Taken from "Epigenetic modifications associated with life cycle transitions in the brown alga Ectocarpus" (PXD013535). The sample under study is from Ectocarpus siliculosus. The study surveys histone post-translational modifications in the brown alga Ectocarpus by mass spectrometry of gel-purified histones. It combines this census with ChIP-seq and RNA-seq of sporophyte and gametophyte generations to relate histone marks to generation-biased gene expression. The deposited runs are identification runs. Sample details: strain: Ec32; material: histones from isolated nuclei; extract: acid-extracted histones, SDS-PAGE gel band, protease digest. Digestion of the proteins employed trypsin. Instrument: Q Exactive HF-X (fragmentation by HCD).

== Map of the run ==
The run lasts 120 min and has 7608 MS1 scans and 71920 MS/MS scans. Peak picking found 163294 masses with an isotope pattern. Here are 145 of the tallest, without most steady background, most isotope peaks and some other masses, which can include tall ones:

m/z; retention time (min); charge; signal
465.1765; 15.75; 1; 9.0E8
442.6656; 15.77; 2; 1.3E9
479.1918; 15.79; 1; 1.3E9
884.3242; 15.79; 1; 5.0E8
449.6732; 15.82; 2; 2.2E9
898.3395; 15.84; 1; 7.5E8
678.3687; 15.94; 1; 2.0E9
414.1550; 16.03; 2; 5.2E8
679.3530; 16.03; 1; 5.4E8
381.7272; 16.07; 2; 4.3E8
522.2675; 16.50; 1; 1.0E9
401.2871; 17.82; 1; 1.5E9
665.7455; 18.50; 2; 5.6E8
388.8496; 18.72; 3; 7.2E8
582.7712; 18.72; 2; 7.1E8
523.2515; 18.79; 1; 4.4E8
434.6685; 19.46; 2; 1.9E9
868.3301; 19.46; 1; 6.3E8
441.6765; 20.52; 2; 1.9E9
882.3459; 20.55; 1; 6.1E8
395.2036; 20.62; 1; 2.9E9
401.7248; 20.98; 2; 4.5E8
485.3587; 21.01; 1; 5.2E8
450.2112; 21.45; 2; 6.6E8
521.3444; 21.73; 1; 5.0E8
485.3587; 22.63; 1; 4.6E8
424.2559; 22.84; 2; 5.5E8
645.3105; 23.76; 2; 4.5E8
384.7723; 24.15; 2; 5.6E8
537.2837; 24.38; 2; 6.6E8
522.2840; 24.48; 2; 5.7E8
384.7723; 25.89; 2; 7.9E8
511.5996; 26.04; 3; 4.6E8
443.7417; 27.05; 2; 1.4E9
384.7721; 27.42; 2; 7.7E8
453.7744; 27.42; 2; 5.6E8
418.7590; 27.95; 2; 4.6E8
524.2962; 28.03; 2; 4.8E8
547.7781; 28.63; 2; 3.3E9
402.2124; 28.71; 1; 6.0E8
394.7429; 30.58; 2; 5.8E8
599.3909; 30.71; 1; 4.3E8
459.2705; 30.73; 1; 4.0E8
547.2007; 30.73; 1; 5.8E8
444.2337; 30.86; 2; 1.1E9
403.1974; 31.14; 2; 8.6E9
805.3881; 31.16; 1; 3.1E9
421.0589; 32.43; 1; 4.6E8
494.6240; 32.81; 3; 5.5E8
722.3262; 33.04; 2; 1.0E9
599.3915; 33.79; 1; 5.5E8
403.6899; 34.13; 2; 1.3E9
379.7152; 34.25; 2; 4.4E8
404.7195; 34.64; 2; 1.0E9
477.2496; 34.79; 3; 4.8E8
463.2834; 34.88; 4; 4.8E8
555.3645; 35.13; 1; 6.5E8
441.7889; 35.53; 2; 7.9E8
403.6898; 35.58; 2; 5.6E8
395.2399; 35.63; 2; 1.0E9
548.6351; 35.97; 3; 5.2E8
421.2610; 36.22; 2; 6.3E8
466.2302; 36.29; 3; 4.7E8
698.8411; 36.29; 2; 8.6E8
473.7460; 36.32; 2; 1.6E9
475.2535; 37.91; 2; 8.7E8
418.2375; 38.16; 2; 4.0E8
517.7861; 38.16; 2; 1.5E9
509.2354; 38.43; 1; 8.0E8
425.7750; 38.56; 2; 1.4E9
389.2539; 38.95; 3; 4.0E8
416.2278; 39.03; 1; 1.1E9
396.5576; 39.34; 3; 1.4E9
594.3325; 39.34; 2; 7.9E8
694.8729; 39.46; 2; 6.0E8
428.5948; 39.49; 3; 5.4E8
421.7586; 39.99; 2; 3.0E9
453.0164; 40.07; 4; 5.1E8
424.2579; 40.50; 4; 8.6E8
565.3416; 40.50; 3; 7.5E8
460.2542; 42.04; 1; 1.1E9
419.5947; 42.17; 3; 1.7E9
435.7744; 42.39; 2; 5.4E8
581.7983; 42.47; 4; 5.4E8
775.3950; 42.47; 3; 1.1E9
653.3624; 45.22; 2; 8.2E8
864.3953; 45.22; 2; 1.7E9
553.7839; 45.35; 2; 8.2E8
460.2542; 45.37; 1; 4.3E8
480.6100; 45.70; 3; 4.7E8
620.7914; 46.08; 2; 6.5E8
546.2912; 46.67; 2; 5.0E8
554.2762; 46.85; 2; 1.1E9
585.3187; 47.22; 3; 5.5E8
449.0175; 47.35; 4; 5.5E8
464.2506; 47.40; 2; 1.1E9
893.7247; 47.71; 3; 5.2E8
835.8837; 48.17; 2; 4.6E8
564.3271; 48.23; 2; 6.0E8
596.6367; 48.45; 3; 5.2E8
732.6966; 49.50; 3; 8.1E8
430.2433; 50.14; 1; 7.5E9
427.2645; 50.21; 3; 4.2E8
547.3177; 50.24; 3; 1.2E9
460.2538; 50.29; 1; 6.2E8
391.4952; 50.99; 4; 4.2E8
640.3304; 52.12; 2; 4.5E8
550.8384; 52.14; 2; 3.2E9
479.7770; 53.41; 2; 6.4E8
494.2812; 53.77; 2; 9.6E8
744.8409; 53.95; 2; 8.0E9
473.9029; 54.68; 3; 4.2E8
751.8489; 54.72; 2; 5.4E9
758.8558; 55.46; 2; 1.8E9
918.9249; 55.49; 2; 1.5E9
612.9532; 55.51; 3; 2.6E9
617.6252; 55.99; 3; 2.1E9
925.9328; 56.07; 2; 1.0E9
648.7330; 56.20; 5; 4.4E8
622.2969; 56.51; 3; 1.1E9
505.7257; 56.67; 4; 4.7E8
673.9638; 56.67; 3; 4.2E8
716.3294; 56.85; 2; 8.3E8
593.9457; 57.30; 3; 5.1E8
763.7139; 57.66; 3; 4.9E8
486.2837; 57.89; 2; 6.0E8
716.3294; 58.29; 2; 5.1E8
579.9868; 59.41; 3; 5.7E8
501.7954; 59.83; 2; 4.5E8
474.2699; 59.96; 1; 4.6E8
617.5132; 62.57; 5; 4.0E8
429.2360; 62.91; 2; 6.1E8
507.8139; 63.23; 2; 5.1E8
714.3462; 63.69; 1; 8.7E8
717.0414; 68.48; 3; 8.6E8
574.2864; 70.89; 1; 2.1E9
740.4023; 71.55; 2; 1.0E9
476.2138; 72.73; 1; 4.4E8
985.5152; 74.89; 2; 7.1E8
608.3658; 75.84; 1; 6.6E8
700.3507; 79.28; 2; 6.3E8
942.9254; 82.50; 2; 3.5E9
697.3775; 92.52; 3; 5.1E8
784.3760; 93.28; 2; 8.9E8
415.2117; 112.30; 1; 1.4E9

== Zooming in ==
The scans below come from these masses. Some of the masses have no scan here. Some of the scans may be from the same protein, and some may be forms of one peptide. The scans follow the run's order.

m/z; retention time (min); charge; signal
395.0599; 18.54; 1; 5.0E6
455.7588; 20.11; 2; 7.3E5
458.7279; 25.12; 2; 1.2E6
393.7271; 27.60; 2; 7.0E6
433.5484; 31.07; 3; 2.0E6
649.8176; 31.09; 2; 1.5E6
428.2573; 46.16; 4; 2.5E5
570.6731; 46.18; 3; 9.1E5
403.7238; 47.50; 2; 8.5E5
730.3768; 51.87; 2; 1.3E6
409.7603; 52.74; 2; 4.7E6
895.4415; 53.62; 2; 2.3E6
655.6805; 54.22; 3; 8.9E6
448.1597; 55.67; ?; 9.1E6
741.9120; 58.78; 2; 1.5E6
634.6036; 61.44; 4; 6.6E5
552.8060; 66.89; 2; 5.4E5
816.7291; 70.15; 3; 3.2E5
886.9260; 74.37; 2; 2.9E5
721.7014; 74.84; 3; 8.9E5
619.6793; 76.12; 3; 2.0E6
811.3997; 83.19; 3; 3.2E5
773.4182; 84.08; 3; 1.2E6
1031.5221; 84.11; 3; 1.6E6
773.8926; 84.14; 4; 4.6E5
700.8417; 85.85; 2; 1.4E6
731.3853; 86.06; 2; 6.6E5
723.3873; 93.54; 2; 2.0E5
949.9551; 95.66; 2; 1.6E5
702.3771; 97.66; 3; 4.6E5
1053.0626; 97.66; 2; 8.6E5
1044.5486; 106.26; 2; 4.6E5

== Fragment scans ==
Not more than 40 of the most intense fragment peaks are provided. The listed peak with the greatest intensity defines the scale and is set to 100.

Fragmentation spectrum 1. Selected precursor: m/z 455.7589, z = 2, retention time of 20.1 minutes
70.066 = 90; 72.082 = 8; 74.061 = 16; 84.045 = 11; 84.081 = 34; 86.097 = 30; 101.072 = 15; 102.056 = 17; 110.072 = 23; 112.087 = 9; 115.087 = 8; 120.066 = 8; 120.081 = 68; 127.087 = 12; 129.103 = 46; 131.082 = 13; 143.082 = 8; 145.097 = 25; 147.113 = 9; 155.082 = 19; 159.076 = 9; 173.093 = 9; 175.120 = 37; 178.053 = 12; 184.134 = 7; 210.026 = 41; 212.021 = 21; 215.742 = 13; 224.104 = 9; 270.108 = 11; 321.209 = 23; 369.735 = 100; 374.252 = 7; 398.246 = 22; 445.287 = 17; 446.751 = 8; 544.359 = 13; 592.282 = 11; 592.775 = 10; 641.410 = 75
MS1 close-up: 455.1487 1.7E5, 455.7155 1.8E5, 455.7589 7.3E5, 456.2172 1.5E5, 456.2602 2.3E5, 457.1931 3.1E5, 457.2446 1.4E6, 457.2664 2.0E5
Sequences that fit: {"DGPPVAAKR": "99%"}
Source protein: Uncharacterized protein (Esi_0038_0115, D8LM09)
Ions assigned:
  70.066 imm. P
  72.082 imm. V
  84.081 imm. K-NH3
  112.087 imm. R-NH3
  115.087 internal-AA-CO
  127.087 internal-GP-CO
  143.082 internal-AA
  155.082 internal-GP
  175.120 y1
  270.108 b3
  321.209 y6^2
  369.735 y7^2
  374.252 y3
  398.246 y8^2
  445.287 y4
  446.751 p-H2O^2
  544.359 y5
  641.410 y6

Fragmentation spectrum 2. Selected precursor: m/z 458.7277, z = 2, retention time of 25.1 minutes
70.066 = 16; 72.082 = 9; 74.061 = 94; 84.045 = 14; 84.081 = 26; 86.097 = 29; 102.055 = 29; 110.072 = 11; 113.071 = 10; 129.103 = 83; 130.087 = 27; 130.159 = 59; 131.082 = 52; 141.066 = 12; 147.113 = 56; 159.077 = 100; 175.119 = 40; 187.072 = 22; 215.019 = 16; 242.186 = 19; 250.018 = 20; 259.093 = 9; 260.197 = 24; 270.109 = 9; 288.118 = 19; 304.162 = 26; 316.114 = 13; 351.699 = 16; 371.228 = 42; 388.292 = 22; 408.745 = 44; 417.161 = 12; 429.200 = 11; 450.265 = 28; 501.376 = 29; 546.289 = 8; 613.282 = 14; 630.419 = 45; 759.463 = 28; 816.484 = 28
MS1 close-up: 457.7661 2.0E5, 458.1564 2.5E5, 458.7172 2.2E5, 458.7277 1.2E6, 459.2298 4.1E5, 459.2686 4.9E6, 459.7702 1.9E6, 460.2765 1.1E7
Sequences that fit: {"(ac)-GDRLEER": "90%"}
Source protein: PCI domain-containing protein (Esi_0013_0142, D8LEC4)
Ions assigned:
  84.045 imm. E-H2O
  86.097 imm. L/I
  102.055 imm. E
  175.119 y1
  187.072 a2
  304.162 y2
  351.699 y5^2
  546.289 y4
Likely co-fragmented peptide: TGEELKIK (2+, m/z 459.27): y1 147.113, b2 159.077, y2 260.197, b3 288.118, y3 388.292, b4 417.161, y4 501.376, y5 630.419, y6 759.463, y7 816.484

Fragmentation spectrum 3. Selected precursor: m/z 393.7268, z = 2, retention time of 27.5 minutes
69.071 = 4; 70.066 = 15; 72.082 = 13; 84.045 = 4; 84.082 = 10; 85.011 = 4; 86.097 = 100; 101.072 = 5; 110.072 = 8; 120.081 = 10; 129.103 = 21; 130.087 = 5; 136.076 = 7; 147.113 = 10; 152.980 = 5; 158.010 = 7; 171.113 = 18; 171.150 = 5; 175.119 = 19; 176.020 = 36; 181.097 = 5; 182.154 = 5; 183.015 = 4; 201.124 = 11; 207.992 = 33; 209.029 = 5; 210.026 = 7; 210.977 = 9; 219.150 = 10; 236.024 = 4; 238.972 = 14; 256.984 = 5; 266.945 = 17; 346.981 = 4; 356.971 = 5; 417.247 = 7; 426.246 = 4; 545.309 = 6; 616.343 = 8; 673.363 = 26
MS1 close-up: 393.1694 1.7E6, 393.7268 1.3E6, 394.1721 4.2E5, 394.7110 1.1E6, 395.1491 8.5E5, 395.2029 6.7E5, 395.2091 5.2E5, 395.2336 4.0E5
Sequences that fit: {"IGAQLER": "25%", "LGAQLER": "25%", "LGAAVAER": "20%", "LGAIEGAR": "15%"}
Source protein: Uncharacterized protein (Esi_0038_0115, D8LM09), if the peptide is right
Ions assigned for the first candidate:
  84.045 imm. E-H2O
  86.097 imm. L/I
  101.072 imm. Q
  171.113 b2
  175.119 y1
  417.247 y3
  545.309 y4
  616.343 y5
  673.363 y6

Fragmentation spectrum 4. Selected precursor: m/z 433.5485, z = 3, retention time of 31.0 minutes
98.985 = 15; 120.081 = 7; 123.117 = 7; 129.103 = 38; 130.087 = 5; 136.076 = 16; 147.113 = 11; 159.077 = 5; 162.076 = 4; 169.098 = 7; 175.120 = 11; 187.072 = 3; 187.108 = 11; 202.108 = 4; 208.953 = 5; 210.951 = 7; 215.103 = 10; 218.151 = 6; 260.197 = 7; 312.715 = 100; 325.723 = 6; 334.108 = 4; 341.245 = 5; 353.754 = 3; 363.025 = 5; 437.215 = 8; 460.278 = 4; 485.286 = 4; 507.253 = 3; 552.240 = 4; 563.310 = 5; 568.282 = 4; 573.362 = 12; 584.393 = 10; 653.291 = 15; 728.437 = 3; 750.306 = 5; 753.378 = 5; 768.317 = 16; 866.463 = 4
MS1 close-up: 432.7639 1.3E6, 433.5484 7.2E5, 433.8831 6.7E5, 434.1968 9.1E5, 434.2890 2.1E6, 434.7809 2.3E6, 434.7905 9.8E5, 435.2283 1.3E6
Sequences that fit: {"VDAM(ox)LDYKEAK": "99%"}
Source protein: Uncharacterized protein (Esi_0038_0115, D8LM09)
Ions assigned:
  129.103 y1-H2O
  130.087 y1-NH3
  136.076 imm. Y
  147.113 y1
  187.108 a2
  215.103 b2
  218.151 y2
  507.253 y8^2
  753.378 y6
  866.463 y7

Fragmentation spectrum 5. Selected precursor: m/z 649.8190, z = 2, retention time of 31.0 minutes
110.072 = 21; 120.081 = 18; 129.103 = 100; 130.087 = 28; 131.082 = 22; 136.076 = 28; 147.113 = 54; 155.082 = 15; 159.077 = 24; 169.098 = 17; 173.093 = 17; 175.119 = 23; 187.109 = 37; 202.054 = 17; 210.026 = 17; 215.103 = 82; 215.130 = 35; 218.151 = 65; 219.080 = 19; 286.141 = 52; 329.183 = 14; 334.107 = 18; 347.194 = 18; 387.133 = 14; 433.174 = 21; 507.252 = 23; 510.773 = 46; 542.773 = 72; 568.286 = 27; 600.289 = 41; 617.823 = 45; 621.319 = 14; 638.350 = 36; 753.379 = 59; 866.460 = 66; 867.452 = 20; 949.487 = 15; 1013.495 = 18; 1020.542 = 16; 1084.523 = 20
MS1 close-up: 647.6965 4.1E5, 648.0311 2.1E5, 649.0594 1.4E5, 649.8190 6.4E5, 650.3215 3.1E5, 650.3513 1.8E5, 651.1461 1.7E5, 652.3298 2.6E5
Same neutral mass as scan 4, at another charge and at about the same time. Shared peaks include that scan's b2, y1, y2, y6, y7 and y8^2.
Sequences that fit: {"VDAM(ox)LDYKEAK": "99%"}
Source protein: Uncharacterized protein (Esi_0038_0115, D8LM09)
Ions assigned:
  129.103 y1-H2O
  130.087 y1-NH3
  136.076 imm. Y
  147.113 y1
  187.109 a2
  215.103 b2
  218.151 y2
  219.080 internal-AM(ox)
  286.141 b3
  329.183 y3-H2O
  334.107 internal-DAM(ox)
  347.194 y3
  433.174 b4
  507.252 y8^2
  510.773 y9-CH4SO^2
  542.773 y9^2
  568.286 y10-CH4SO^2
  600.289 y10^2
  617.823 p-CH4SO^2
  621.319 y5-NH3
  638.350 y5
  753.379 y6
  866.460 y7
  1013.495 y8
  1020.542 y9-CH4SO
  1084.523 y9

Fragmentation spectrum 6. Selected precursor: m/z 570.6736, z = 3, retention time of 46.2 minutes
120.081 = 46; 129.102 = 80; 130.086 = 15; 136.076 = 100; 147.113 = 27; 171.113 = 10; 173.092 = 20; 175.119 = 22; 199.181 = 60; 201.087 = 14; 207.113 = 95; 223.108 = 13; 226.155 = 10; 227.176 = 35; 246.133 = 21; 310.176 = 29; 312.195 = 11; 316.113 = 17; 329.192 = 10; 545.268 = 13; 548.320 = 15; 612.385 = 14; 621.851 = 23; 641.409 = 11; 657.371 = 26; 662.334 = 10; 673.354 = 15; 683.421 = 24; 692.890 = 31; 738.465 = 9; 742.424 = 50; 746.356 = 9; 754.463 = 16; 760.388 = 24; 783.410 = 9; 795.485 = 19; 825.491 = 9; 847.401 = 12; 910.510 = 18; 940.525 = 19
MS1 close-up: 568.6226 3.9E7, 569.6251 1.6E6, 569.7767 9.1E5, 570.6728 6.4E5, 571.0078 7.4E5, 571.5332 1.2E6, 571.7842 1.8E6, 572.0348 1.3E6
Sequences that fit: {"LIVAAFGKDGPPVAAKR": "99%"}
Source protein: Uncharacterized protein (Esi_0038_0115, D8LM09)
Ions assigned:
  120.081 imm. F
  175.119 y1
  199.181 a2
  227.176 b2
  548.320 y11^2
  621.851 y12^2
  641.409 y6
  657.371 y13^2
  692.890 y14^2
  738.465 y7
  742.424 y15^2
  795.485 y8
  910.510 y9

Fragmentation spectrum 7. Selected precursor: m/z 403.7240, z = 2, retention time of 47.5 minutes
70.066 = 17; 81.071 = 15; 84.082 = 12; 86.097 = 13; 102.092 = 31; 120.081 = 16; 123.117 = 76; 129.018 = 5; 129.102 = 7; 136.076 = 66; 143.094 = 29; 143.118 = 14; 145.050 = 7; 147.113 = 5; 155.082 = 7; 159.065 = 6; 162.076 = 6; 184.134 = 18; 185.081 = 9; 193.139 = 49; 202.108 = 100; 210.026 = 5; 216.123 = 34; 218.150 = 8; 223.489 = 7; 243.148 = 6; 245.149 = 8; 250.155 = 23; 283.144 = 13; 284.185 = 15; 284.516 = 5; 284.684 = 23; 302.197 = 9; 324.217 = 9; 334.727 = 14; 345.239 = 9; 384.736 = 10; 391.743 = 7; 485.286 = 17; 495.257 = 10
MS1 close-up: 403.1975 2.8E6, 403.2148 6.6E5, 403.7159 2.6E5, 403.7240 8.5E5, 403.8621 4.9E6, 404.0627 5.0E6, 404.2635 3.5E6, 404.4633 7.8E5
Sequences that fit: {"GIINFDK": "60%"}
Source protein: PCI domain-containing protein (Esi_0013_0142, D8LEC4), if the peptide is right
Ions assigned:
  84.082 imm. K-NH3
  86.097 imm. L/I
  120.081 imm. F
  129.102 y1-H2O
  143.118 a2
  147.113 y1

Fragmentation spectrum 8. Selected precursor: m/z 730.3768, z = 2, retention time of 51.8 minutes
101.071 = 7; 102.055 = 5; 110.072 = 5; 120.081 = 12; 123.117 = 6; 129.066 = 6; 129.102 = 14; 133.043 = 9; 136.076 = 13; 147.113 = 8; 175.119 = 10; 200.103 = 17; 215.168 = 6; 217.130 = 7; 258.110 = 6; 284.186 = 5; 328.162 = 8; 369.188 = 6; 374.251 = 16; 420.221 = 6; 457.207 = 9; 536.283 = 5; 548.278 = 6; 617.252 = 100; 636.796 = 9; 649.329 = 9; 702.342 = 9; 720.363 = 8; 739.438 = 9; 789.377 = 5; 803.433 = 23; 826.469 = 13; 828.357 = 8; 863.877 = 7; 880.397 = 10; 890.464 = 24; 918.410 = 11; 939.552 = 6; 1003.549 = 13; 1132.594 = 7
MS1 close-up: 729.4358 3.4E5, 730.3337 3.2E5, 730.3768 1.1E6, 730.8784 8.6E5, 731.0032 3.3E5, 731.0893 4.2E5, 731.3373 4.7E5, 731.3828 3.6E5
Sequences that fit: {"AGAQELSPAEM(ox)LVK": "99%"}
Source protein: Uncharacterized protein (Esi_0038_0115, D8LM09)
Ions assigned:
  101.071 a2
  102.055 imm. E
  129.066 b2
  129.102 y1-H2O
  147.113 y1
  200.103 b3
  328.162 b4
  457.207 b5
  739.438 y7-CH4SO
  803.433 y7
  826.469 y8-CH4SO
  890.464 y8
  939.552 y9-CH4SO
  1003.549 y9
  1132.594 y10

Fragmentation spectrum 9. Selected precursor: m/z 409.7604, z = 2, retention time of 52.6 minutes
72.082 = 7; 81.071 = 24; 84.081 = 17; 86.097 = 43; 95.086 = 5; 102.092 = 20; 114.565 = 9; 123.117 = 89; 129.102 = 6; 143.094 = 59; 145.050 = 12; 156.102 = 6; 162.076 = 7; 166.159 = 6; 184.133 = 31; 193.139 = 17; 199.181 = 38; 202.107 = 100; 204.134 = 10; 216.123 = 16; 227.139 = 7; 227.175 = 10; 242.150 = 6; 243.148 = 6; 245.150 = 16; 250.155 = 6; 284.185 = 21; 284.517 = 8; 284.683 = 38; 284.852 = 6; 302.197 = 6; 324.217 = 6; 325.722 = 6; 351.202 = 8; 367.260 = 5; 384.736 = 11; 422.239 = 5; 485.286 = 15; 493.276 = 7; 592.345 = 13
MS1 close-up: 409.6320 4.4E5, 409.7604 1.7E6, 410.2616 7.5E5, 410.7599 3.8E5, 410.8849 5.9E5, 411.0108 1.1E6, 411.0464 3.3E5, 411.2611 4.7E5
Sequences that fit: {"LIVAAFGK": "85%"}
Source protein: Uncharacterized protein (Esi_0038_0115, D8LM09)
Ions assigned:
  72.082 imm. V
  84.081 imm. K-NH3
  86.097 imm. L/I
  129.102 y1-H2O
  199.181 a2
  204.134 y2
  227.175 b2
  351.202 y3
  422.239 y4
  493.276 y5
  592.345 y6

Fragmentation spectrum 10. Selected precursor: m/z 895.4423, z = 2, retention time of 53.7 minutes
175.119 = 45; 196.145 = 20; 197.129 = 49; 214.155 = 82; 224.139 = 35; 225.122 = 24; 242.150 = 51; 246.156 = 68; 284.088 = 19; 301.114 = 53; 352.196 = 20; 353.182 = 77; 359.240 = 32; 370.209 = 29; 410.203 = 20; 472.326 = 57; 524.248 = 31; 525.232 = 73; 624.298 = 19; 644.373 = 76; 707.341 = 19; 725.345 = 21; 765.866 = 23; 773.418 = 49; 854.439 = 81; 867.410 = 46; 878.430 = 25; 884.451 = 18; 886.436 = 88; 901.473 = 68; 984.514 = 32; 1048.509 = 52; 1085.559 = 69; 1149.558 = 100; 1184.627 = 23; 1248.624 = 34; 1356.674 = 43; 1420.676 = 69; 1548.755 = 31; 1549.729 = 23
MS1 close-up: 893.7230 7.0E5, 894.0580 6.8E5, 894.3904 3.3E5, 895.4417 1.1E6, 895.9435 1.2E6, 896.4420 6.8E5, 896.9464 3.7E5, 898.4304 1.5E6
Sequences that fit: {"QLQGDVTM(ox)QEGDLIAR": "99%"}
Source protein: Uncharacterized protein (Esi_0038_0115, D8LM09)
Ions assigned:
  175.119 y1
  214.155 a2
  224.139 b2-H2O
  225.122 b2-NH3
  242.150 b2
  246.156 y2
  301.114 internal-QGD
  352.196 b3-H2O
  353.182 b3-NH3
  359.240 y3
  370.209 b3
  410.203 b4-NH3
  472.326 y4
  524.248 b5-H2O
  525.232 b5-NH3
  624.298 b6-NH3
  644.373 y6
  725.345 b7-NH3
  765.866 y14-H2O^2
  773.418 y7
  884.451 y8-NH3
  886.436 p-H2O^2
  901.473 y8
  984.514 y9-CH4SO
  1048.509 y9
  1085.559 y10-CH4SO
  1149.558 y10
  1184.627 y11-CH4SO
  1248.624 y11
  1356.674 y13-CH4SO
  1420.676 y13

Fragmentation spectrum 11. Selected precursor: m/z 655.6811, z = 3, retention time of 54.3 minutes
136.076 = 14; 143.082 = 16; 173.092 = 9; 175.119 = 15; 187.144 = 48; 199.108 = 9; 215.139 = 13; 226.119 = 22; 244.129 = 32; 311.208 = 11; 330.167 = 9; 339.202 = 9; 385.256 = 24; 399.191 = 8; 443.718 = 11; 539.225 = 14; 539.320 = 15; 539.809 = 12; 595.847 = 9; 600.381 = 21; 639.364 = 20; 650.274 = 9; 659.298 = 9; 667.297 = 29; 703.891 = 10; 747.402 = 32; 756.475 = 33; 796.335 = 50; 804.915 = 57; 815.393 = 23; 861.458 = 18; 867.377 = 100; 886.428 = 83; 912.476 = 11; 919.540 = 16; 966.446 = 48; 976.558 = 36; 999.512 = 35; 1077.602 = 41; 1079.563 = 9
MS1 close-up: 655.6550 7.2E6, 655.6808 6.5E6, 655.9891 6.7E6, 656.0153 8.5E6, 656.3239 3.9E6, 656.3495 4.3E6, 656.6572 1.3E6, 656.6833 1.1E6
Sequences that fit: {"AATLDSESLTGYGVSKPLR": "99%"}
Source protein: Uncharacterized protein (Esi_0038_0115, D8LM09)
Ions assigned:
  136.076 imm. Y
  143.082 b2
  173.092 internal-AT
  175.119 y1
  187.144 internal-TL-CO
  215.139 internal-TL
  226.119 b3-H2O
  244.129 b3
  330.167 internal-TLD
  339.202 b4-H2O
  385.256 y3
  595.847 y11^2
  600.381 y5
  639.364 y12^2
  703.891 y13^2
  747.402 y14^2
  756.475 y7
  804.915 y15^2
  861.458 y16^2
  919.540 y8
  976.558 y9
  1077.602 y10

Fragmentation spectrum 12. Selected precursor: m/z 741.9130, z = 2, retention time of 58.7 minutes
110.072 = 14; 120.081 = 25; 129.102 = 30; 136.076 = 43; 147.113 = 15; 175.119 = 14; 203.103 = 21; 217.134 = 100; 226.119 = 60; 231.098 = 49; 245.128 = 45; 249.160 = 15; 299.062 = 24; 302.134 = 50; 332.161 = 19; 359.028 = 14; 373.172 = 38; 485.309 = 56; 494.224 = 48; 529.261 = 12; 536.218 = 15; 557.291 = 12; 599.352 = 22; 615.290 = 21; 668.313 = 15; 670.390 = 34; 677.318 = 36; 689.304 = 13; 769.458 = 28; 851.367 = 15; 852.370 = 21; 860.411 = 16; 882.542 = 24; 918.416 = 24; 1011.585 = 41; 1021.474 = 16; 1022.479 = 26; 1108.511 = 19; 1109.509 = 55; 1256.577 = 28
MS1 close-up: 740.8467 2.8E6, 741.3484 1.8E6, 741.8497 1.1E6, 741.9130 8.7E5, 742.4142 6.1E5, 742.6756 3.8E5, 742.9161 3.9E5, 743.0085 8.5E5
Sequences that fit: {"TEAAVELVANPQLK": "99%"}
Source protein: Uncharacterized protein (Esi_0038_0115, D8LM09)
Ions assigned:
  129.102 y1-H2O
  147.113 y1
  203.103 a2
  231.098 b2
  302.134 b3
  373.172 b4
  485.309 y4
  599.352 y5
  670.390 y6
  769.458 y7
  882.542 y8
  1011.585 y9

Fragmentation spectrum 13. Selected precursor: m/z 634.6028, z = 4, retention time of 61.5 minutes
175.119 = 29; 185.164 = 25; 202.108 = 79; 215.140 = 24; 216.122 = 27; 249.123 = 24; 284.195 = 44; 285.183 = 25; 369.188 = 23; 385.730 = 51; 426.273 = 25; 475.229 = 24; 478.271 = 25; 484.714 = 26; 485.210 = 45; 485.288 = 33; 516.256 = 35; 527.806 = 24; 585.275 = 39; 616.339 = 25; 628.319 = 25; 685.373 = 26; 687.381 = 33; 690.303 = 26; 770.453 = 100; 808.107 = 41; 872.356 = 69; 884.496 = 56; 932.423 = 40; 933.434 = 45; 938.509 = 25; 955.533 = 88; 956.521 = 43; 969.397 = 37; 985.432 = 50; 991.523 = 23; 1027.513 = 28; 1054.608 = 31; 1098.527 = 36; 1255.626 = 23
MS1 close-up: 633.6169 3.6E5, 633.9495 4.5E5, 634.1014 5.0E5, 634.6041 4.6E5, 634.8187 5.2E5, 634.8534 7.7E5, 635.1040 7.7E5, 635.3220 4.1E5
Sequences that fit: {"IGAQLERTEAAVELVANPQLKER": "90%"}
Source protein: Uncharacterized protein (Esi_0038_0115, D8LM09)
Ions assigned:
  175.119 y1
  284.195 internal-LVA
  385.730 y6^2
  478.271 y8^2
  527.806 y9^2
  770.453 y6
  808.107 y22^3
  884.496 y7
  938.509 y8-NH3
  955.533 y8
  1054.608 y9

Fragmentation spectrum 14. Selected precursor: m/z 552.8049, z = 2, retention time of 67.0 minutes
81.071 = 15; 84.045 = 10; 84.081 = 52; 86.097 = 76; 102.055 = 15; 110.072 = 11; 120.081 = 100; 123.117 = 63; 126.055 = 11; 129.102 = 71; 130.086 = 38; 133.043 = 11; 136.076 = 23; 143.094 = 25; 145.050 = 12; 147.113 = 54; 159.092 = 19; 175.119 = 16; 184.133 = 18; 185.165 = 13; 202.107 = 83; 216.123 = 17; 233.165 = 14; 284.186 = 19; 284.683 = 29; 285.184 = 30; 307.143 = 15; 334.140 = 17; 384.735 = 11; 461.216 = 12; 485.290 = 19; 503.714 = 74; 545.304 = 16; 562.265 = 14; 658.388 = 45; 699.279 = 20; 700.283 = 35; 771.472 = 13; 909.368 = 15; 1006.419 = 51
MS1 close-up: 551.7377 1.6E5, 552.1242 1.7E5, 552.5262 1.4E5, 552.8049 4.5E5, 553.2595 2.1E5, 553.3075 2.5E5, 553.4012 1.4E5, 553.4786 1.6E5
Sequences that fit: {"ADFILEQIR": "99%"}
Source protein: PCI domain-containing protein (Esi_0013_0142, D8LEC4)
Ions assigned:
  84.045 imm. E-H2O
  86.097 imm. L/I
  102.055 imm. E
  120.081 imm. F
  175.119 y1
  334.140 b3
  545.304 y4
  658.388 y5
  771.472 y6

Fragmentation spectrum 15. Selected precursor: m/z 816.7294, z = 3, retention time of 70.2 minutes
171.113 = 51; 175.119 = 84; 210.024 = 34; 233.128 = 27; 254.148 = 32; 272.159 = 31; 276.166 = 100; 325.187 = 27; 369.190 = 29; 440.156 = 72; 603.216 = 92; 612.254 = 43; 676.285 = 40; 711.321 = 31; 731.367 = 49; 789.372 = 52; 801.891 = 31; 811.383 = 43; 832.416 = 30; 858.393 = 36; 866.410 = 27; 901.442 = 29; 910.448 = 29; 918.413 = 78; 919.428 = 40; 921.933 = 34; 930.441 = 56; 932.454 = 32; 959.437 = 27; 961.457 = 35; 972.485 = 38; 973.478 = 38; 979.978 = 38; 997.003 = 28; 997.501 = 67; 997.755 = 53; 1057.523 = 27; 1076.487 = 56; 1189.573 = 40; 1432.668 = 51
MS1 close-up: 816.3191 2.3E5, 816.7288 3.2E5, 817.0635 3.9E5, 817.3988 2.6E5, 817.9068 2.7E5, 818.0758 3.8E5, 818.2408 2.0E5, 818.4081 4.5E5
Sequences that fit: {"AVTAM(ox)VQEAVGWLDETPDKDTR": "99%"}
Source protein: PCI domain-containing protein (Esi_0013_0142, D8LEC4)
Ions assigned:
  171.113 b2
  175.119 y1
  254.148 b3-H2O
  272.159 b3
  276.166 y2
  325.187 b4-H2O
  731.367 y6
  801.891 y14^2
  832.416 y7
  866.410 y15^2
  921.933 y16-NH3^2
  930.441 y16^2
  961.457 y8
  979.978 y17^2
  1076.487 y9
  1189.573 y10
  1432.668 y12

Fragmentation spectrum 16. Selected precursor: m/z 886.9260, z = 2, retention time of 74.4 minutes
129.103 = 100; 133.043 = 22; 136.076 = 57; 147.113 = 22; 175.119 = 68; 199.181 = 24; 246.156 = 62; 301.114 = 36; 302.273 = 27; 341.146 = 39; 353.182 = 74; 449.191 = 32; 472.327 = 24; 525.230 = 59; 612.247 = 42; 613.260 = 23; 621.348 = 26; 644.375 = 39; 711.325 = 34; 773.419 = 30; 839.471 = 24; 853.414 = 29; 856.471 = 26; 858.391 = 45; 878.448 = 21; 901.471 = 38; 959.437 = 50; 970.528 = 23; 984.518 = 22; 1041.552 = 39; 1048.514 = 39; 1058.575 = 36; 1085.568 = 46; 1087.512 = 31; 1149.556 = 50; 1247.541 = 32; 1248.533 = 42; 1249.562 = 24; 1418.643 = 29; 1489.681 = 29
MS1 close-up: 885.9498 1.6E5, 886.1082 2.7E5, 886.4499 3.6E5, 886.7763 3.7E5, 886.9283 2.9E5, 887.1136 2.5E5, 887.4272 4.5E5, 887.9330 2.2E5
Against scan 10, this peptide measures about 17.03 Da lighter. Recurring here: scan 10's y1, y2, y4, y6, y7, y8, y9 and y10. Moved by the same mass: scan 10's b3 to 353.182.
Sequences that fit: {"(pyro)-QLQGDVTM(ox)QEGDLIAR": "99%"}
Source protein: Uncharacterized protein (Esi_0038_0115, D8LM09)
Ions assigned:
  175.119 y1
  246.156 y2
  301.114 internal-QGD
  353.182 b3
  472.327 y4
  525.230 b5
  644.375 y6
  773.419 y7
  901.471 y8
  984.518 y9-CH4SO
  1048.514 y9
  1149.556 y10

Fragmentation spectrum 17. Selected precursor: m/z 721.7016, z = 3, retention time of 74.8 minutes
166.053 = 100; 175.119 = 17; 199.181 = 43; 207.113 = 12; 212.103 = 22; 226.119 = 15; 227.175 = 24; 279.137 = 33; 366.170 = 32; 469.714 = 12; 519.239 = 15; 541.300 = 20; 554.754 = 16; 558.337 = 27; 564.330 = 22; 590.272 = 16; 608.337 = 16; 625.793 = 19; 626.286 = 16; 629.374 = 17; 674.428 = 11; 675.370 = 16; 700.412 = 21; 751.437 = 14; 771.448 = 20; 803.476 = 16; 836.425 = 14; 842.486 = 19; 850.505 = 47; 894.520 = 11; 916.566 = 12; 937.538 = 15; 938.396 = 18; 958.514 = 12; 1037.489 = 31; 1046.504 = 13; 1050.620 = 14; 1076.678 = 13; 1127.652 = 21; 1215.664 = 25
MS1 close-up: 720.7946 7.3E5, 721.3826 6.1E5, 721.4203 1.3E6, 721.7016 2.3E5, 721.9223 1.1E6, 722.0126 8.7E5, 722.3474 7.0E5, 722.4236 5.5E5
Sequences that fit: {"GGGGQEPAPGSAAAAAAAAAAGLAAAR": "60%"}
Source protein: Uncharacterized protein (Esi_0035_0125, D7FYX2), if the peptide is right
Ions assigned:
  175.119 y1
  558.337 y6
  629.374 y7
  700.412 y8
  771.448 y9
  842.486 y10

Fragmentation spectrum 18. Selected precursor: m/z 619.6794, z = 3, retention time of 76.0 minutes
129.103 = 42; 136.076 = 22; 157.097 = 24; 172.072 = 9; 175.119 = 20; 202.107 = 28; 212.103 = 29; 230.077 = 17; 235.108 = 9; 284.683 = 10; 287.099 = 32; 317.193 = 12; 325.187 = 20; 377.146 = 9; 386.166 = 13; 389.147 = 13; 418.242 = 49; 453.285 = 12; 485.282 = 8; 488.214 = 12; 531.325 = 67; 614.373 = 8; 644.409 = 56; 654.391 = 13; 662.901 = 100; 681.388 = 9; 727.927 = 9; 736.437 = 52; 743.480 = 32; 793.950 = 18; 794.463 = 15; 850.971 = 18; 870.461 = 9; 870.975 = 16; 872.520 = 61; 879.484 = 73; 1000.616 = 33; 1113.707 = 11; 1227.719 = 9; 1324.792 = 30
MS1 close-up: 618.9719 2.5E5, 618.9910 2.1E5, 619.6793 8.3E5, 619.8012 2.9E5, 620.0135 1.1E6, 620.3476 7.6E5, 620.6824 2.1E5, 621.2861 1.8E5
Sequences that fit: {"VGNDFPNLKEVILTAAR": "99%"}
Source protein: PCI domain-containing protein (Esi_0013_0142, D8LEC4)
Ions assigned:
  129.103 a2
  157.097 b2
  172.072 internal-GN
  175.119 y1
  212.103 internal-PN
  230.077 internal-ND
  287.099 internal-GND
  317.193 y3
  325.187 internal-PNL
  377.146 internal-NDF
  386.166 b4
  418.242 y4
  453.285 internal-PNLK
  531.325 y5
  614.373 y11^2
  644.409 y6
  654.391 y12-NH3^2
  662.901 y12^2
  727.927 y13-NH3^2
  736.437 y13^2
  743.480 y7
  793.950 y14^2
  850.971 y15^2
  870.975 y16-NH3^2
  872.520 y8
  879.484 y16^2
  1000.616 y9
  1113.707 y10
  1324.792 y12

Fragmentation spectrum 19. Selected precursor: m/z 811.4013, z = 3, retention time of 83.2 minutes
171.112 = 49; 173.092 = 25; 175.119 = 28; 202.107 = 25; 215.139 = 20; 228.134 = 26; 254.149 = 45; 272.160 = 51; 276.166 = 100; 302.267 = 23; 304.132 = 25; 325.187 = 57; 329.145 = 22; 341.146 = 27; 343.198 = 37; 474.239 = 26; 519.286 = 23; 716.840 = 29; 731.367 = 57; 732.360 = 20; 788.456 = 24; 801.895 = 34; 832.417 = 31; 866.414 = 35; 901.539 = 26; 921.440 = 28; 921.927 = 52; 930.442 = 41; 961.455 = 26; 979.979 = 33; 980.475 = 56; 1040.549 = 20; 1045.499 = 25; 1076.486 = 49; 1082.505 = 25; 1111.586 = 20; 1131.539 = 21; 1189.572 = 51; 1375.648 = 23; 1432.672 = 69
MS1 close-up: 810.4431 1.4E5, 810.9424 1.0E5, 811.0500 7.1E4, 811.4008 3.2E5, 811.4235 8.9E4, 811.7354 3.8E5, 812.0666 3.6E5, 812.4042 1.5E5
Compared with scan 15, this peptide measures about 15.98 Da lighter. Recurring here: scan 15's y8, y9, y10, y12, y14^2, y15^2, y16^2 and y17^2.
Sequences that fit: {"AVTAMVQEAVGWLDETPDKDTR": "90%"}
Source protein: PCI domain-containing protein (Esi_0013_0142, D8LEC4)
Ions assigned:
  171.112 b2
  173.092 internal-TA
  175.119 y1
  228.134 internal-VQ
  254.149 b3-H2O
  272.160 b3
  276.166 y2
  304.132 internal-TAM
  325.187 b4-H2O
  329.145 internal-QEA
  343.198 b4
  474.239 b5
  519.286 y4
  716.840 y12^2
  731.367 y6
  801.895 y14^2
  832.417 y7
  866.414 y15^2
  921.440 y16-H2O^2
  921.927 y16-NH3^2
  930.442 y16^2
  961.455 y8
  979.979 y17^2
  980.475 y17^2 13C
  1045.499 y18^2
  1076.486 y9
  1131.539 y20^2
  1189.572 y10
  1375.648 y11
  1432.672 y12

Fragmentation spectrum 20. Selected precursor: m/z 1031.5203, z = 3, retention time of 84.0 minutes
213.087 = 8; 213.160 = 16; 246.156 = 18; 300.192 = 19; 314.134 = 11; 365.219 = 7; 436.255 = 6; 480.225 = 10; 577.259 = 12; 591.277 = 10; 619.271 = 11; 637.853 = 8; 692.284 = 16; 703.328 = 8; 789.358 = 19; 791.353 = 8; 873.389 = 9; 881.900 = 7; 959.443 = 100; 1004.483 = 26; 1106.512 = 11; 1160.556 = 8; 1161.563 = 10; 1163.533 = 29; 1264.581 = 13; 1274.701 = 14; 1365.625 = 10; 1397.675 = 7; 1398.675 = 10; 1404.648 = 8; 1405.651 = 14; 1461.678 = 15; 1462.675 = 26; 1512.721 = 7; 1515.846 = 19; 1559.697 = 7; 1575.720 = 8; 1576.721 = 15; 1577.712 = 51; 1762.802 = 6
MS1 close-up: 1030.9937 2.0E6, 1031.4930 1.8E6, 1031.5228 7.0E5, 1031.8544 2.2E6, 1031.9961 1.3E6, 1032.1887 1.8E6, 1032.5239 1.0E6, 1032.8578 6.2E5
Sequences that fit: {"VLVSIKQDLYDLGAPDTTGFPAVDTDDAR": "90%"}
Source protein: Uncharacterized protein (Esi_0038_0115, D8LM09)
Ions assigned:
  213.087 internal-PD
  213.160 b2
  246.156 y2
  314.134 internal-PDT
  480.225 y9^2
  577.259 y5
  619.271 internal-PDTTGF
  637.853 b11^2
  692.284 y6
  789.358 y15^2
  791.353 y7
  959.443 y9
  1106.512 y10
  1163.533 y11
  1264.581 y12
  1274.701 b11
  1365.625 y13
  1515.846 b14
  1559.697 y15-H2O
  1577.712 y15
Likely co-fragmented peptide: TVVWNGPM(ox)GVFEYEAFAK (2+, m/z 1030.99): b3 300.192, y3 365.219, y4 436.255, y10 1160.556, y12 1404.648, y13 1461.678, y14 1575.720

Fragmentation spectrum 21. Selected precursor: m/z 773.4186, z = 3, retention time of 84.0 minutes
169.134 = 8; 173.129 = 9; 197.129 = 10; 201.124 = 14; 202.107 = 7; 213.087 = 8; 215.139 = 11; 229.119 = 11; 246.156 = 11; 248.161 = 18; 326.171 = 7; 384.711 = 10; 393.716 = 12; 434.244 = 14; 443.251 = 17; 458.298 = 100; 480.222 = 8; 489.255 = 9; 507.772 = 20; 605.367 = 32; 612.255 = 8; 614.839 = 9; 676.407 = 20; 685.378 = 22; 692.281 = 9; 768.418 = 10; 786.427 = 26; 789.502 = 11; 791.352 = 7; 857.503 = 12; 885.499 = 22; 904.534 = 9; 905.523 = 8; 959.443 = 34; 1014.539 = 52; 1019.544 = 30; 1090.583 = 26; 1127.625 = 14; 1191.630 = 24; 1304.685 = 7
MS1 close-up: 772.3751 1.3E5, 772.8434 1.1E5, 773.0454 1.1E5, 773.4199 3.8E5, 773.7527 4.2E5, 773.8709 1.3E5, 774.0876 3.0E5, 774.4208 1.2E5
Sequences that fit: {"GRQFPVTVELTADDLAFPLTK": "99%"}
Source protein: Uncharacterized protein (Esi_0038_0115, D8LM09)
Ions assigned:
  169.134 internal-PV-CO
  173.129 internal-VT-CO
  197.129 internal-PV
  201.124 internal-VT
  215.139 internal-LT
  229.119 internal-VE
  248.161 y2
  384.711 b7-H2O^2
  393.716 b7^2
  434.244 b8-H2O^2
  443.251 b8^2
  458.298 y4
  489.255 b4
  507.772 b9^2
  605.367 y5
  614.839 b11^2
  676.407 y6
  685.378 b6
  768.418 b7-H2O
  786.427 b7
  857.503 a8
  885.499 b8
  1014.539 b9
  1019.544 y9
  1090.583 y10
  1127.625 b10
  1191.630 y11

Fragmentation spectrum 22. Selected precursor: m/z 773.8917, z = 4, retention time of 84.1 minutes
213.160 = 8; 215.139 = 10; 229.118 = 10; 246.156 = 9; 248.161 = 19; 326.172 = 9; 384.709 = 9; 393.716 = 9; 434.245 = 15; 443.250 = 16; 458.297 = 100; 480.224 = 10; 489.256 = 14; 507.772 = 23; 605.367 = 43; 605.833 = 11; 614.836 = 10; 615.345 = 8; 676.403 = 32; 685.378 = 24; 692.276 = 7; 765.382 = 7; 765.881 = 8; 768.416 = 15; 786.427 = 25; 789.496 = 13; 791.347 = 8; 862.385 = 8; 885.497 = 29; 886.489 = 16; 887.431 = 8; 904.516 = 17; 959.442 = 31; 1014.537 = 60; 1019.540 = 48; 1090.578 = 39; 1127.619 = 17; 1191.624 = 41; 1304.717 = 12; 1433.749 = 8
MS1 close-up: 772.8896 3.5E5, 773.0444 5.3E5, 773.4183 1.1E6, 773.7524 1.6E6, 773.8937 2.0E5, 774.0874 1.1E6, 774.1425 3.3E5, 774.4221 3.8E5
The same neutral mass as scan 20, at another charge and at about the same time. Shared peaks include that scan's b2, y2, y6, y7, y9 and y9^2.
Sequences that fit: {"VLVSIKQDLYDLGAPDTTGFPAVDTDDAR": "60%"}
Source protein: Uncharacterized protein (Esi_0038_0115, D8LM09), if the peptide is right
Ions assigned:
  213.160 b2
  246.156 y2
  480.224 y9^2
  685.378 b12-H2O^2
  692.276 y6
  791.347 y7
  862.385 y8
  959.442 y9
Likely co-fragmented peptide: GRQFPVTVELTADDLAFPLTK (3+, m/z 773.42): y2 248.161, y4 458.297, b4 489.256, y5 605.367, y6 676.403, b7 786.427, b8 885.497, y8 904.516, b9 1014.537, y9 1019.540, y10 1090.578, b10 1127.619, y11 1191.624, y13 1433.749

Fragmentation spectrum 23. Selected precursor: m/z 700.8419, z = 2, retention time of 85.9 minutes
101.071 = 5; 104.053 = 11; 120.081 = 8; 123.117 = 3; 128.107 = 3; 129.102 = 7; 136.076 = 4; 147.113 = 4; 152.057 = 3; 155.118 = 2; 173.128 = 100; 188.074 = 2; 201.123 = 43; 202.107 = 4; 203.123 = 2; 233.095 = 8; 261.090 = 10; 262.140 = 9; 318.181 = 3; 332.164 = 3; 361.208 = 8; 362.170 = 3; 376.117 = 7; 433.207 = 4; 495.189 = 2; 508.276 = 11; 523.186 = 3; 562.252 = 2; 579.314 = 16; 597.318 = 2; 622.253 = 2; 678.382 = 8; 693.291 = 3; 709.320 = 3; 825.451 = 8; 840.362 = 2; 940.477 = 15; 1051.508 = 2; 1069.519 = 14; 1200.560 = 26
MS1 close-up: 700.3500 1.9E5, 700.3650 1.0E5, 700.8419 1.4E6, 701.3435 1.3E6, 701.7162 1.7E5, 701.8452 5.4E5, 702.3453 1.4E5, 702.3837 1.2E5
Sequences that fit: no peptide assigned
Part of the spectrum fits: TVMENFVAFVDK (2+, m/z 700.35): y1 147.113, b2 201.123, y2 262.140, b3 332.164, y3 361.208, y4 508.276, y5 579.314, y6 678.382, y7 825.451

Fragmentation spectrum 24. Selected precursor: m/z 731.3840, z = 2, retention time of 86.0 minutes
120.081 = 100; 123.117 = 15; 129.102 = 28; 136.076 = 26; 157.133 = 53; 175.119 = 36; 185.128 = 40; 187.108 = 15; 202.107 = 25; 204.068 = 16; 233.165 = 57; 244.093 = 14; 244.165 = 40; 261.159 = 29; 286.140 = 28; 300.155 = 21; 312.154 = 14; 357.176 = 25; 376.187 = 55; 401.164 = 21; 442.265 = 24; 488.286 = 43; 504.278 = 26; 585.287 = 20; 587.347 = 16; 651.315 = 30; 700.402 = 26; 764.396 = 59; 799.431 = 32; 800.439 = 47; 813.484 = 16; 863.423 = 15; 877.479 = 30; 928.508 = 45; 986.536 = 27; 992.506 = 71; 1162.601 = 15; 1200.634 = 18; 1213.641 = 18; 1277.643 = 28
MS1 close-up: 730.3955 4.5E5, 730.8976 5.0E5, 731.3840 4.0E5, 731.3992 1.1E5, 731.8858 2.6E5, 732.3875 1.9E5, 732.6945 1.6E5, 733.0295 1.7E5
Sequences that fit: {"LADGLDIIM(ox)SLER": "99%"}
Source protein: PCI domain-containing protein (Esi_0013_0142, D8LEC4)
Ions assigned:
  157.133 a2
  175.119 y1
  185.128 b2
  244.093 internal-ADG
  286.140 internal-DGL
  300.155 b3
  357.176 b4
  401.164 internal-DGLD
  504.278 y4
  585.287 b6
  651.315 y5
  700.402 y6-CH4SO
  764.396 y6
  813.484 y7-CH4SO
  877.479 y7
  928.508 y8-CH4SO
  992.506 y8
  1162.601 y10
  1213.641 y11-CH4SO
  1277.643 y11

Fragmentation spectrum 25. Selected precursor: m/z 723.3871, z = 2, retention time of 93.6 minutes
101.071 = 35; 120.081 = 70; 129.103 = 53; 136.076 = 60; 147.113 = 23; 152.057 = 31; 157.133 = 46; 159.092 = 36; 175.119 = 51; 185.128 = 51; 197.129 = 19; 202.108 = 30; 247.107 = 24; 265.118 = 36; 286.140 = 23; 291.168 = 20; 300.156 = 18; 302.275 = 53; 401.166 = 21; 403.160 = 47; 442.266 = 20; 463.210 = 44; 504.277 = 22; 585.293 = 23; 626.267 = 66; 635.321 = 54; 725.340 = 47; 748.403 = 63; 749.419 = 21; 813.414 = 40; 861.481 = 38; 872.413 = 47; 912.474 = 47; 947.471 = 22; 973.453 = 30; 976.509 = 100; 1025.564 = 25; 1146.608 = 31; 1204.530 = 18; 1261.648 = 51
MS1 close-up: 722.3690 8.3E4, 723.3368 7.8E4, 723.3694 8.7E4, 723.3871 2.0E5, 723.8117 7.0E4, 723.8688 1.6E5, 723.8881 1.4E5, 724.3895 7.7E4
Compared with scan 24, this peptide measures about 15.99 Da lighter. Recurring here: that scan's b2, b3, b6, y1 and y4. Shifted by that mass: that scan's y5 to 635.321, y6 to 748.403, y7 to 861.481, y8 to 976.509, y10 to 1146.608.
Sequences that fit: {"LADGLDIIMSLER": "99%"}
Source protein: PCI domain-containing protein (Esi_0013_0142, D8LEC4)
Ions assigned:
  157.133 a2
  175.119 y1
  185.128 b2
  286.140 internal-DGL
  300.156 b3
  401.166 internal-DGLD
  504.277 y4
  585.293 b6
  635.321 y5
  748.403 y6
  861.481 y7
  976.509 y8
  1146.608 y10
  1261.648 y11

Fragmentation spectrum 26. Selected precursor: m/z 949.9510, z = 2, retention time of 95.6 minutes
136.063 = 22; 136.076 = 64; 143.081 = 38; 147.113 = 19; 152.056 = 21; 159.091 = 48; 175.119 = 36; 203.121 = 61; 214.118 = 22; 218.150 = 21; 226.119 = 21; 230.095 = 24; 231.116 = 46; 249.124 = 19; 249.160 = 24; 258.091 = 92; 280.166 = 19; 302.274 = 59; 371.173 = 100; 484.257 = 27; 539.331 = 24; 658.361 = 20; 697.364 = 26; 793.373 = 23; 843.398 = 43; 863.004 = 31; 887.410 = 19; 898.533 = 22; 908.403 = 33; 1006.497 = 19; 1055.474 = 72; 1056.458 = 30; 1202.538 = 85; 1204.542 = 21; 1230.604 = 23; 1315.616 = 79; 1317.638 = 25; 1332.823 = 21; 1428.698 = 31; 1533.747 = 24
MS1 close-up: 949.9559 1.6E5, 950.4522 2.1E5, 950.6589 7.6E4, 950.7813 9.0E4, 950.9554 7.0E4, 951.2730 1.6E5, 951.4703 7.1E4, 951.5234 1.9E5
Sequences that fit: {"AAAPC(cam)ILFFDEMDSIAK": "99%"}
Source protein: Flagellar associated protein (Esi_0014_0217, D8LF27)
Ions assigned:
  143.081 b2
  147.113 y1
  214.118 b3
  218.150 y2
  371.173 internal-PC(cam)I
  484.257 internal-PC(cam)IL
  697.364 b7
  793.373 y7
  843.398 y14^2
  908.403 y8
  1055.474 y9
  1202.538 y10
  1315.616 y11
  1428.698 y12

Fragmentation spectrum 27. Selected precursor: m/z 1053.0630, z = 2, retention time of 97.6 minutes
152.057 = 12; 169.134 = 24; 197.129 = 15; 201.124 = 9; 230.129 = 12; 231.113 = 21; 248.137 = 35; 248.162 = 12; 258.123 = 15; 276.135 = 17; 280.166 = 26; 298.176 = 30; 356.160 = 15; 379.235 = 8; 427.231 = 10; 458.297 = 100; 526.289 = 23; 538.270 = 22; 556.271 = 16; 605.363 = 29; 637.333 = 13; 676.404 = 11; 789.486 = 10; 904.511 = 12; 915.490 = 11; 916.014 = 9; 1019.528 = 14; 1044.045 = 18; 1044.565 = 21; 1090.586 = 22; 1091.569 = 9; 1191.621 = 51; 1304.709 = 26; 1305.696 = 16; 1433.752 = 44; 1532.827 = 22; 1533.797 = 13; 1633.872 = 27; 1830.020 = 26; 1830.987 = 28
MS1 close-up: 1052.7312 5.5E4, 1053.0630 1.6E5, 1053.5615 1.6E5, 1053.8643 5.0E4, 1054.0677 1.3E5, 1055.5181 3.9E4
Against scan 21, this peptide measures about 213.12 Da lighter. The peaks in common include that scan's y2, y4, y5, y6, y9, y10 and y11. Moved by the same mass: scan 21's b4 to 276.135 (b2 here).
Sequences that fit: {"QFPVTVELTADDLAFPLTK": "99%"}
Source protein: Uncharacterized protein (Esi_0038_0115, D8LM09)
Ions assigned:
  169.134 internal-PV-CO
  197.129 internal-PV
  201.124 internal-VT
  248.137 a2
  248.162 y2
  258.123 b2-H2O
  276.135 b2
  280.166 internal-PVT-H2O
  298.176 internal-PVT
  356.160 b3-NH3
  458.297 y4
  526.289 internal-PVTVE
  556.271 b5-NH3
  605.363 y5
  676.404 y6
  789.486 y7
  904.511 y8
  915.490 y17^2
  1019.528 y9
  1044.045 p-H2O^2
  1044.565 p-NH3^2
  1090.586 y10
  1191.621 y11
  1304.709 y12
  1433.752 y13
  1532.827 y14
  1633.872 y15
  1830.020 y17

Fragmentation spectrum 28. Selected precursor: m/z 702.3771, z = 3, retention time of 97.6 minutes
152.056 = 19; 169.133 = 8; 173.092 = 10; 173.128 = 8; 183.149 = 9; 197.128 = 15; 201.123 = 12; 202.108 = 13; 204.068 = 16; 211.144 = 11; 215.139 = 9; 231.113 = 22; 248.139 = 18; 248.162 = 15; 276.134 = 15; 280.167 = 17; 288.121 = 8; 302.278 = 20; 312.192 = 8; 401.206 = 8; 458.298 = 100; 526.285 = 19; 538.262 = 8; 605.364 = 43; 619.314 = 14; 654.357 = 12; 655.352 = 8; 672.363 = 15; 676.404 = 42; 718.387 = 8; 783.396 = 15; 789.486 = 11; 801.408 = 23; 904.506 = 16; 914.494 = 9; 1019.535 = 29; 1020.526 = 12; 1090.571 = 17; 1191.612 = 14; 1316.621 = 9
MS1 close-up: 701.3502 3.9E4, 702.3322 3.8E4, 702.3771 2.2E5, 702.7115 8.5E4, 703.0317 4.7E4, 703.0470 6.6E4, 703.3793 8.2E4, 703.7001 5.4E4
Same neutral mass as scan 27, in a different charge state and at about the same time. The peaks in common include scan 27's y4, y5, y6, y7, y8, y9, y10 and y11.
Sequences that fit: {"QFPVTVELTADDLAFPLTK": "99%"}
Source protein: Uncharacterized protein (Esi_0038_0115, D8LM09)
Ions assigned:
  169.133 internal-PV-CO
  173.092 internal-TA
  173.128 internal-VT-CO
  183.149 internal-PL-CO
  197.128 internal-PV
  201.123 internal-VT
  211.144 internal-PL
  215.139 internal-LT
  248.139 a2
  248.162 y2
  276.134 b2
  312.192 internal-PLT
  458.298 y4
  526.285 internal-PVTVE
  605.364 y5
  654.357 b6-H2O
  655.352 b6-NH3
  672.363 b6
  676.404 y6
  783.396 b7-H2O
  789.486 y7
  801.408 b7
  904.506 y8
  914.494 b8
  1019.535 y9
  1090.571 y10
  1191.612 y11
  1316.621 b12

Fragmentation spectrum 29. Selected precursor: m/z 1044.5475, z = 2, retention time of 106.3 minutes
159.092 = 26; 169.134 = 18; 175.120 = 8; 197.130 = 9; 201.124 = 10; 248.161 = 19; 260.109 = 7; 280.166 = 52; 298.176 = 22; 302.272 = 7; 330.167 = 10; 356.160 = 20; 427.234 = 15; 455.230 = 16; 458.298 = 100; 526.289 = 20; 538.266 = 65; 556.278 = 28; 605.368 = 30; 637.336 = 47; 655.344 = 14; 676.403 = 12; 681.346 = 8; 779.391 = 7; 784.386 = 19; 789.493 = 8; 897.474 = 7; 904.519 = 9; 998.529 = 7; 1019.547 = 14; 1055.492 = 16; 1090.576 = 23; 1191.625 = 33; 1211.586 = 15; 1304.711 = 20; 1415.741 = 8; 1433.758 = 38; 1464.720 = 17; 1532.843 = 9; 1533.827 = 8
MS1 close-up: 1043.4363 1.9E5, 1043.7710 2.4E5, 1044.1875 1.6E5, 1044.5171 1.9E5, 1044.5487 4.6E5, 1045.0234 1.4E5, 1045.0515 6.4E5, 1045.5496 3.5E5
Relative to scan 28, the neutral mass is about 17.03 Da lighter. The peaks in common include that scan's y4, y5, y6, y7, y8, y9, y10 and y11. Shifted by that mass: that scan's b6 to 655.344, b7 to 784.386, b8 to 897.474.
Sequences that fit: {"(pyro)-QFPVTVELTADDLAFPLTK": "99%"}
Source protein: Uncharacterized protein (Esi_0038_0115, D8LM09)
Ions assigned:
  169.134 internal-PV-CO
  197.130 internal-PV
  201.124 internal-VT
  248.161 y2
  280.166 internal-PVT-H2O
  298.176 internal-PVT
  330.167 internal-TVE
  356.160 b3
  427.234 a4
  455.230 b4
  458.298 y4
  526.289 internal-PVTVE
  538.266 b5-H2O
  556.278 b5
  605.368 y5
  637.336 b6-H2O
  655.344 b6
  676.403 y6
  784.386 b7
  789.493 y7
  897.474 b8
  904.519 y8
  998.529 b9
  1019.547 y9
  1090.576 y10
  1191.625 y11
  1304.711 y12
  1415.741 y13-H2O
  1433.758 y13
  1532.843 y14

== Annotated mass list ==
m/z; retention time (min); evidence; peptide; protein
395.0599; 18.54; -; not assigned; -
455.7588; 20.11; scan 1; DGPPVAAKR; Uncharacterized protein (D8LM09)
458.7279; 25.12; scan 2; (ac)-GDRLEER; PCI domain-containing protein (D8LEC4)
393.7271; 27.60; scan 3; IGAQLER (only a guess); Uncharacterized protein (D8LM09), if the peptide is right
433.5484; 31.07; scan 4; VDAM(ox)LDYKEAK; Uncharacterized protein (D8LM09)
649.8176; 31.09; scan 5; VDAM(ox)LDYKEAK; Uncharacterized protein (D8LM09)
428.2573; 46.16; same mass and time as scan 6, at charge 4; LIVAAFGKDGPPVAAKR; Uncharacterized protein (D8LM09)
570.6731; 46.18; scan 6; LIVAAFGKDGPPVAAKR; Uncharacterized protein (D8LM09)
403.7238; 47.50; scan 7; GIINFDK (uncertain); PCI domain-containing protein (D8LEC4), if the peptide is right
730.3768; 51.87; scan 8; AGAQELSPAEM(ox)LVK; Uncharacterized protein (D8LM09)
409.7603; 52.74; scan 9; LIVAAFGK; Uncharacterized protein (D8LM09)
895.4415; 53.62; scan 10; QLQGDVTM(ox)QEGDLIAR; Uncharacterized protein (D8LM09)
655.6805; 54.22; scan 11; AATLDSESLTGYGVSKPLR; Uncharacterized protein (D8LM09)
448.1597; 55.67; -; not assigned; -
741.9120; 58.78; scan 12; TEAAVELVANPQLK; Uncharacterized protein (D8LM09)
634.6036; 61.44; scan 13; IGAQLERTEAAVELVANPQLKER; Uncharacterized protein (D8LM09)
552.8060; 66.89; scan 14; ADFILEQIR; PCI domain-containing protein (D8LEC4)
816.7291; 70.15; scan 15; AVTAM(ox)VQEAVGWLDETPDKDTR; PCI domain-containing protein (D8LEC4)
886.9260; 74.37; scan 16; (pyro)-QLQGDVTM(ox)QEGDLIAR; Uncharacterized protein (D8LM09)
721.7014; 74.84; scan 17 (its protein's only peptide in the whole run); GGGGQEPAPGSAAAAAAAAAAGLAAAR (uncertain); Uncharacterized protein (D7FYX2), if the peptide is right (rests on one peptide)
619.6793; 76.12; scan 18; VGNDFPNLKEVILTAAR; PCI domain-containing protein (D8LEC4)
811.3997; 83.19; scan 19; AVTAMVQEAVGWLDETPDKDTR; PCI domain-containing protein (D8LEC4)
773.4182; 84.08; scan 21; GRQFPVTVELTADDLAFPLTK; Uncharacterized protein (D8LM09)
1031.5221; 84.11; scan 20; VLVSIKQDLYDLGAPDTTGFPAVDTDDAR; Uncharacterized protein (D8LM09)
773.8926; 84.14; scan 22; VLVSIKQDLYDLGAPDTTGFPAVDTDDAR (uncertain); Uncharacterized protein (D8LM09), if the peptide is right
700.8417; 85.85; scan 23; not assigned; -
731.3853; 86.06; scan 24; LADGLDIIM(ox)SLER; PCI domain-containing protein (D8LEC4)
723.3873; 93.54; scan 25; LADGLDIIMSLER; PCI domain-containing protein (D8LEC4)
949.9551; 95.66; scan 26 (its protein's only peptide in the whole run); AAAPC(cam)ILFFDEMDSIAK; Flagellar associated protein (D8LF27) (rests on one peptide)
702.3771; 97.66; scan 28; QFPVTVELTADDLAFPLTK; Uncharacterized protein (D8LM09)
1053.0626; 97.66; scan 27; QFPVTVELTADDLAFPLTK; Uncharacterized protein (D8LM09)
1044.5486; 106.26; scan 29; (pyro)-QFPVTVELTADDLAFPLTK; Uncharacterized protein (D8LM09)

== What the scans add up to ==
- Scans 1, 4, 5, 6, 8, 9, 10, 11, 12, 13, 16, 20, 21, 27, 28 and 29: 12 peptides of Uncharacterized protein (Esi_0038_0115, D8LM09). These scans cover residues 89-102, 119-180, 185-205, 230-271 and 287-297 of its 309 residues. Scans 3 and 22 may belong here too.
- Scans 2, 14, 15, 18, 19, 24 and 25: 5 peptides of PCI domain-containing protein (Esi_0013_0142, D8LEC4). These scans cover residues 2-8, 31-43, 47-63, 91-112 and 174-182 of its 441 residues. Scan 7 may belong here too.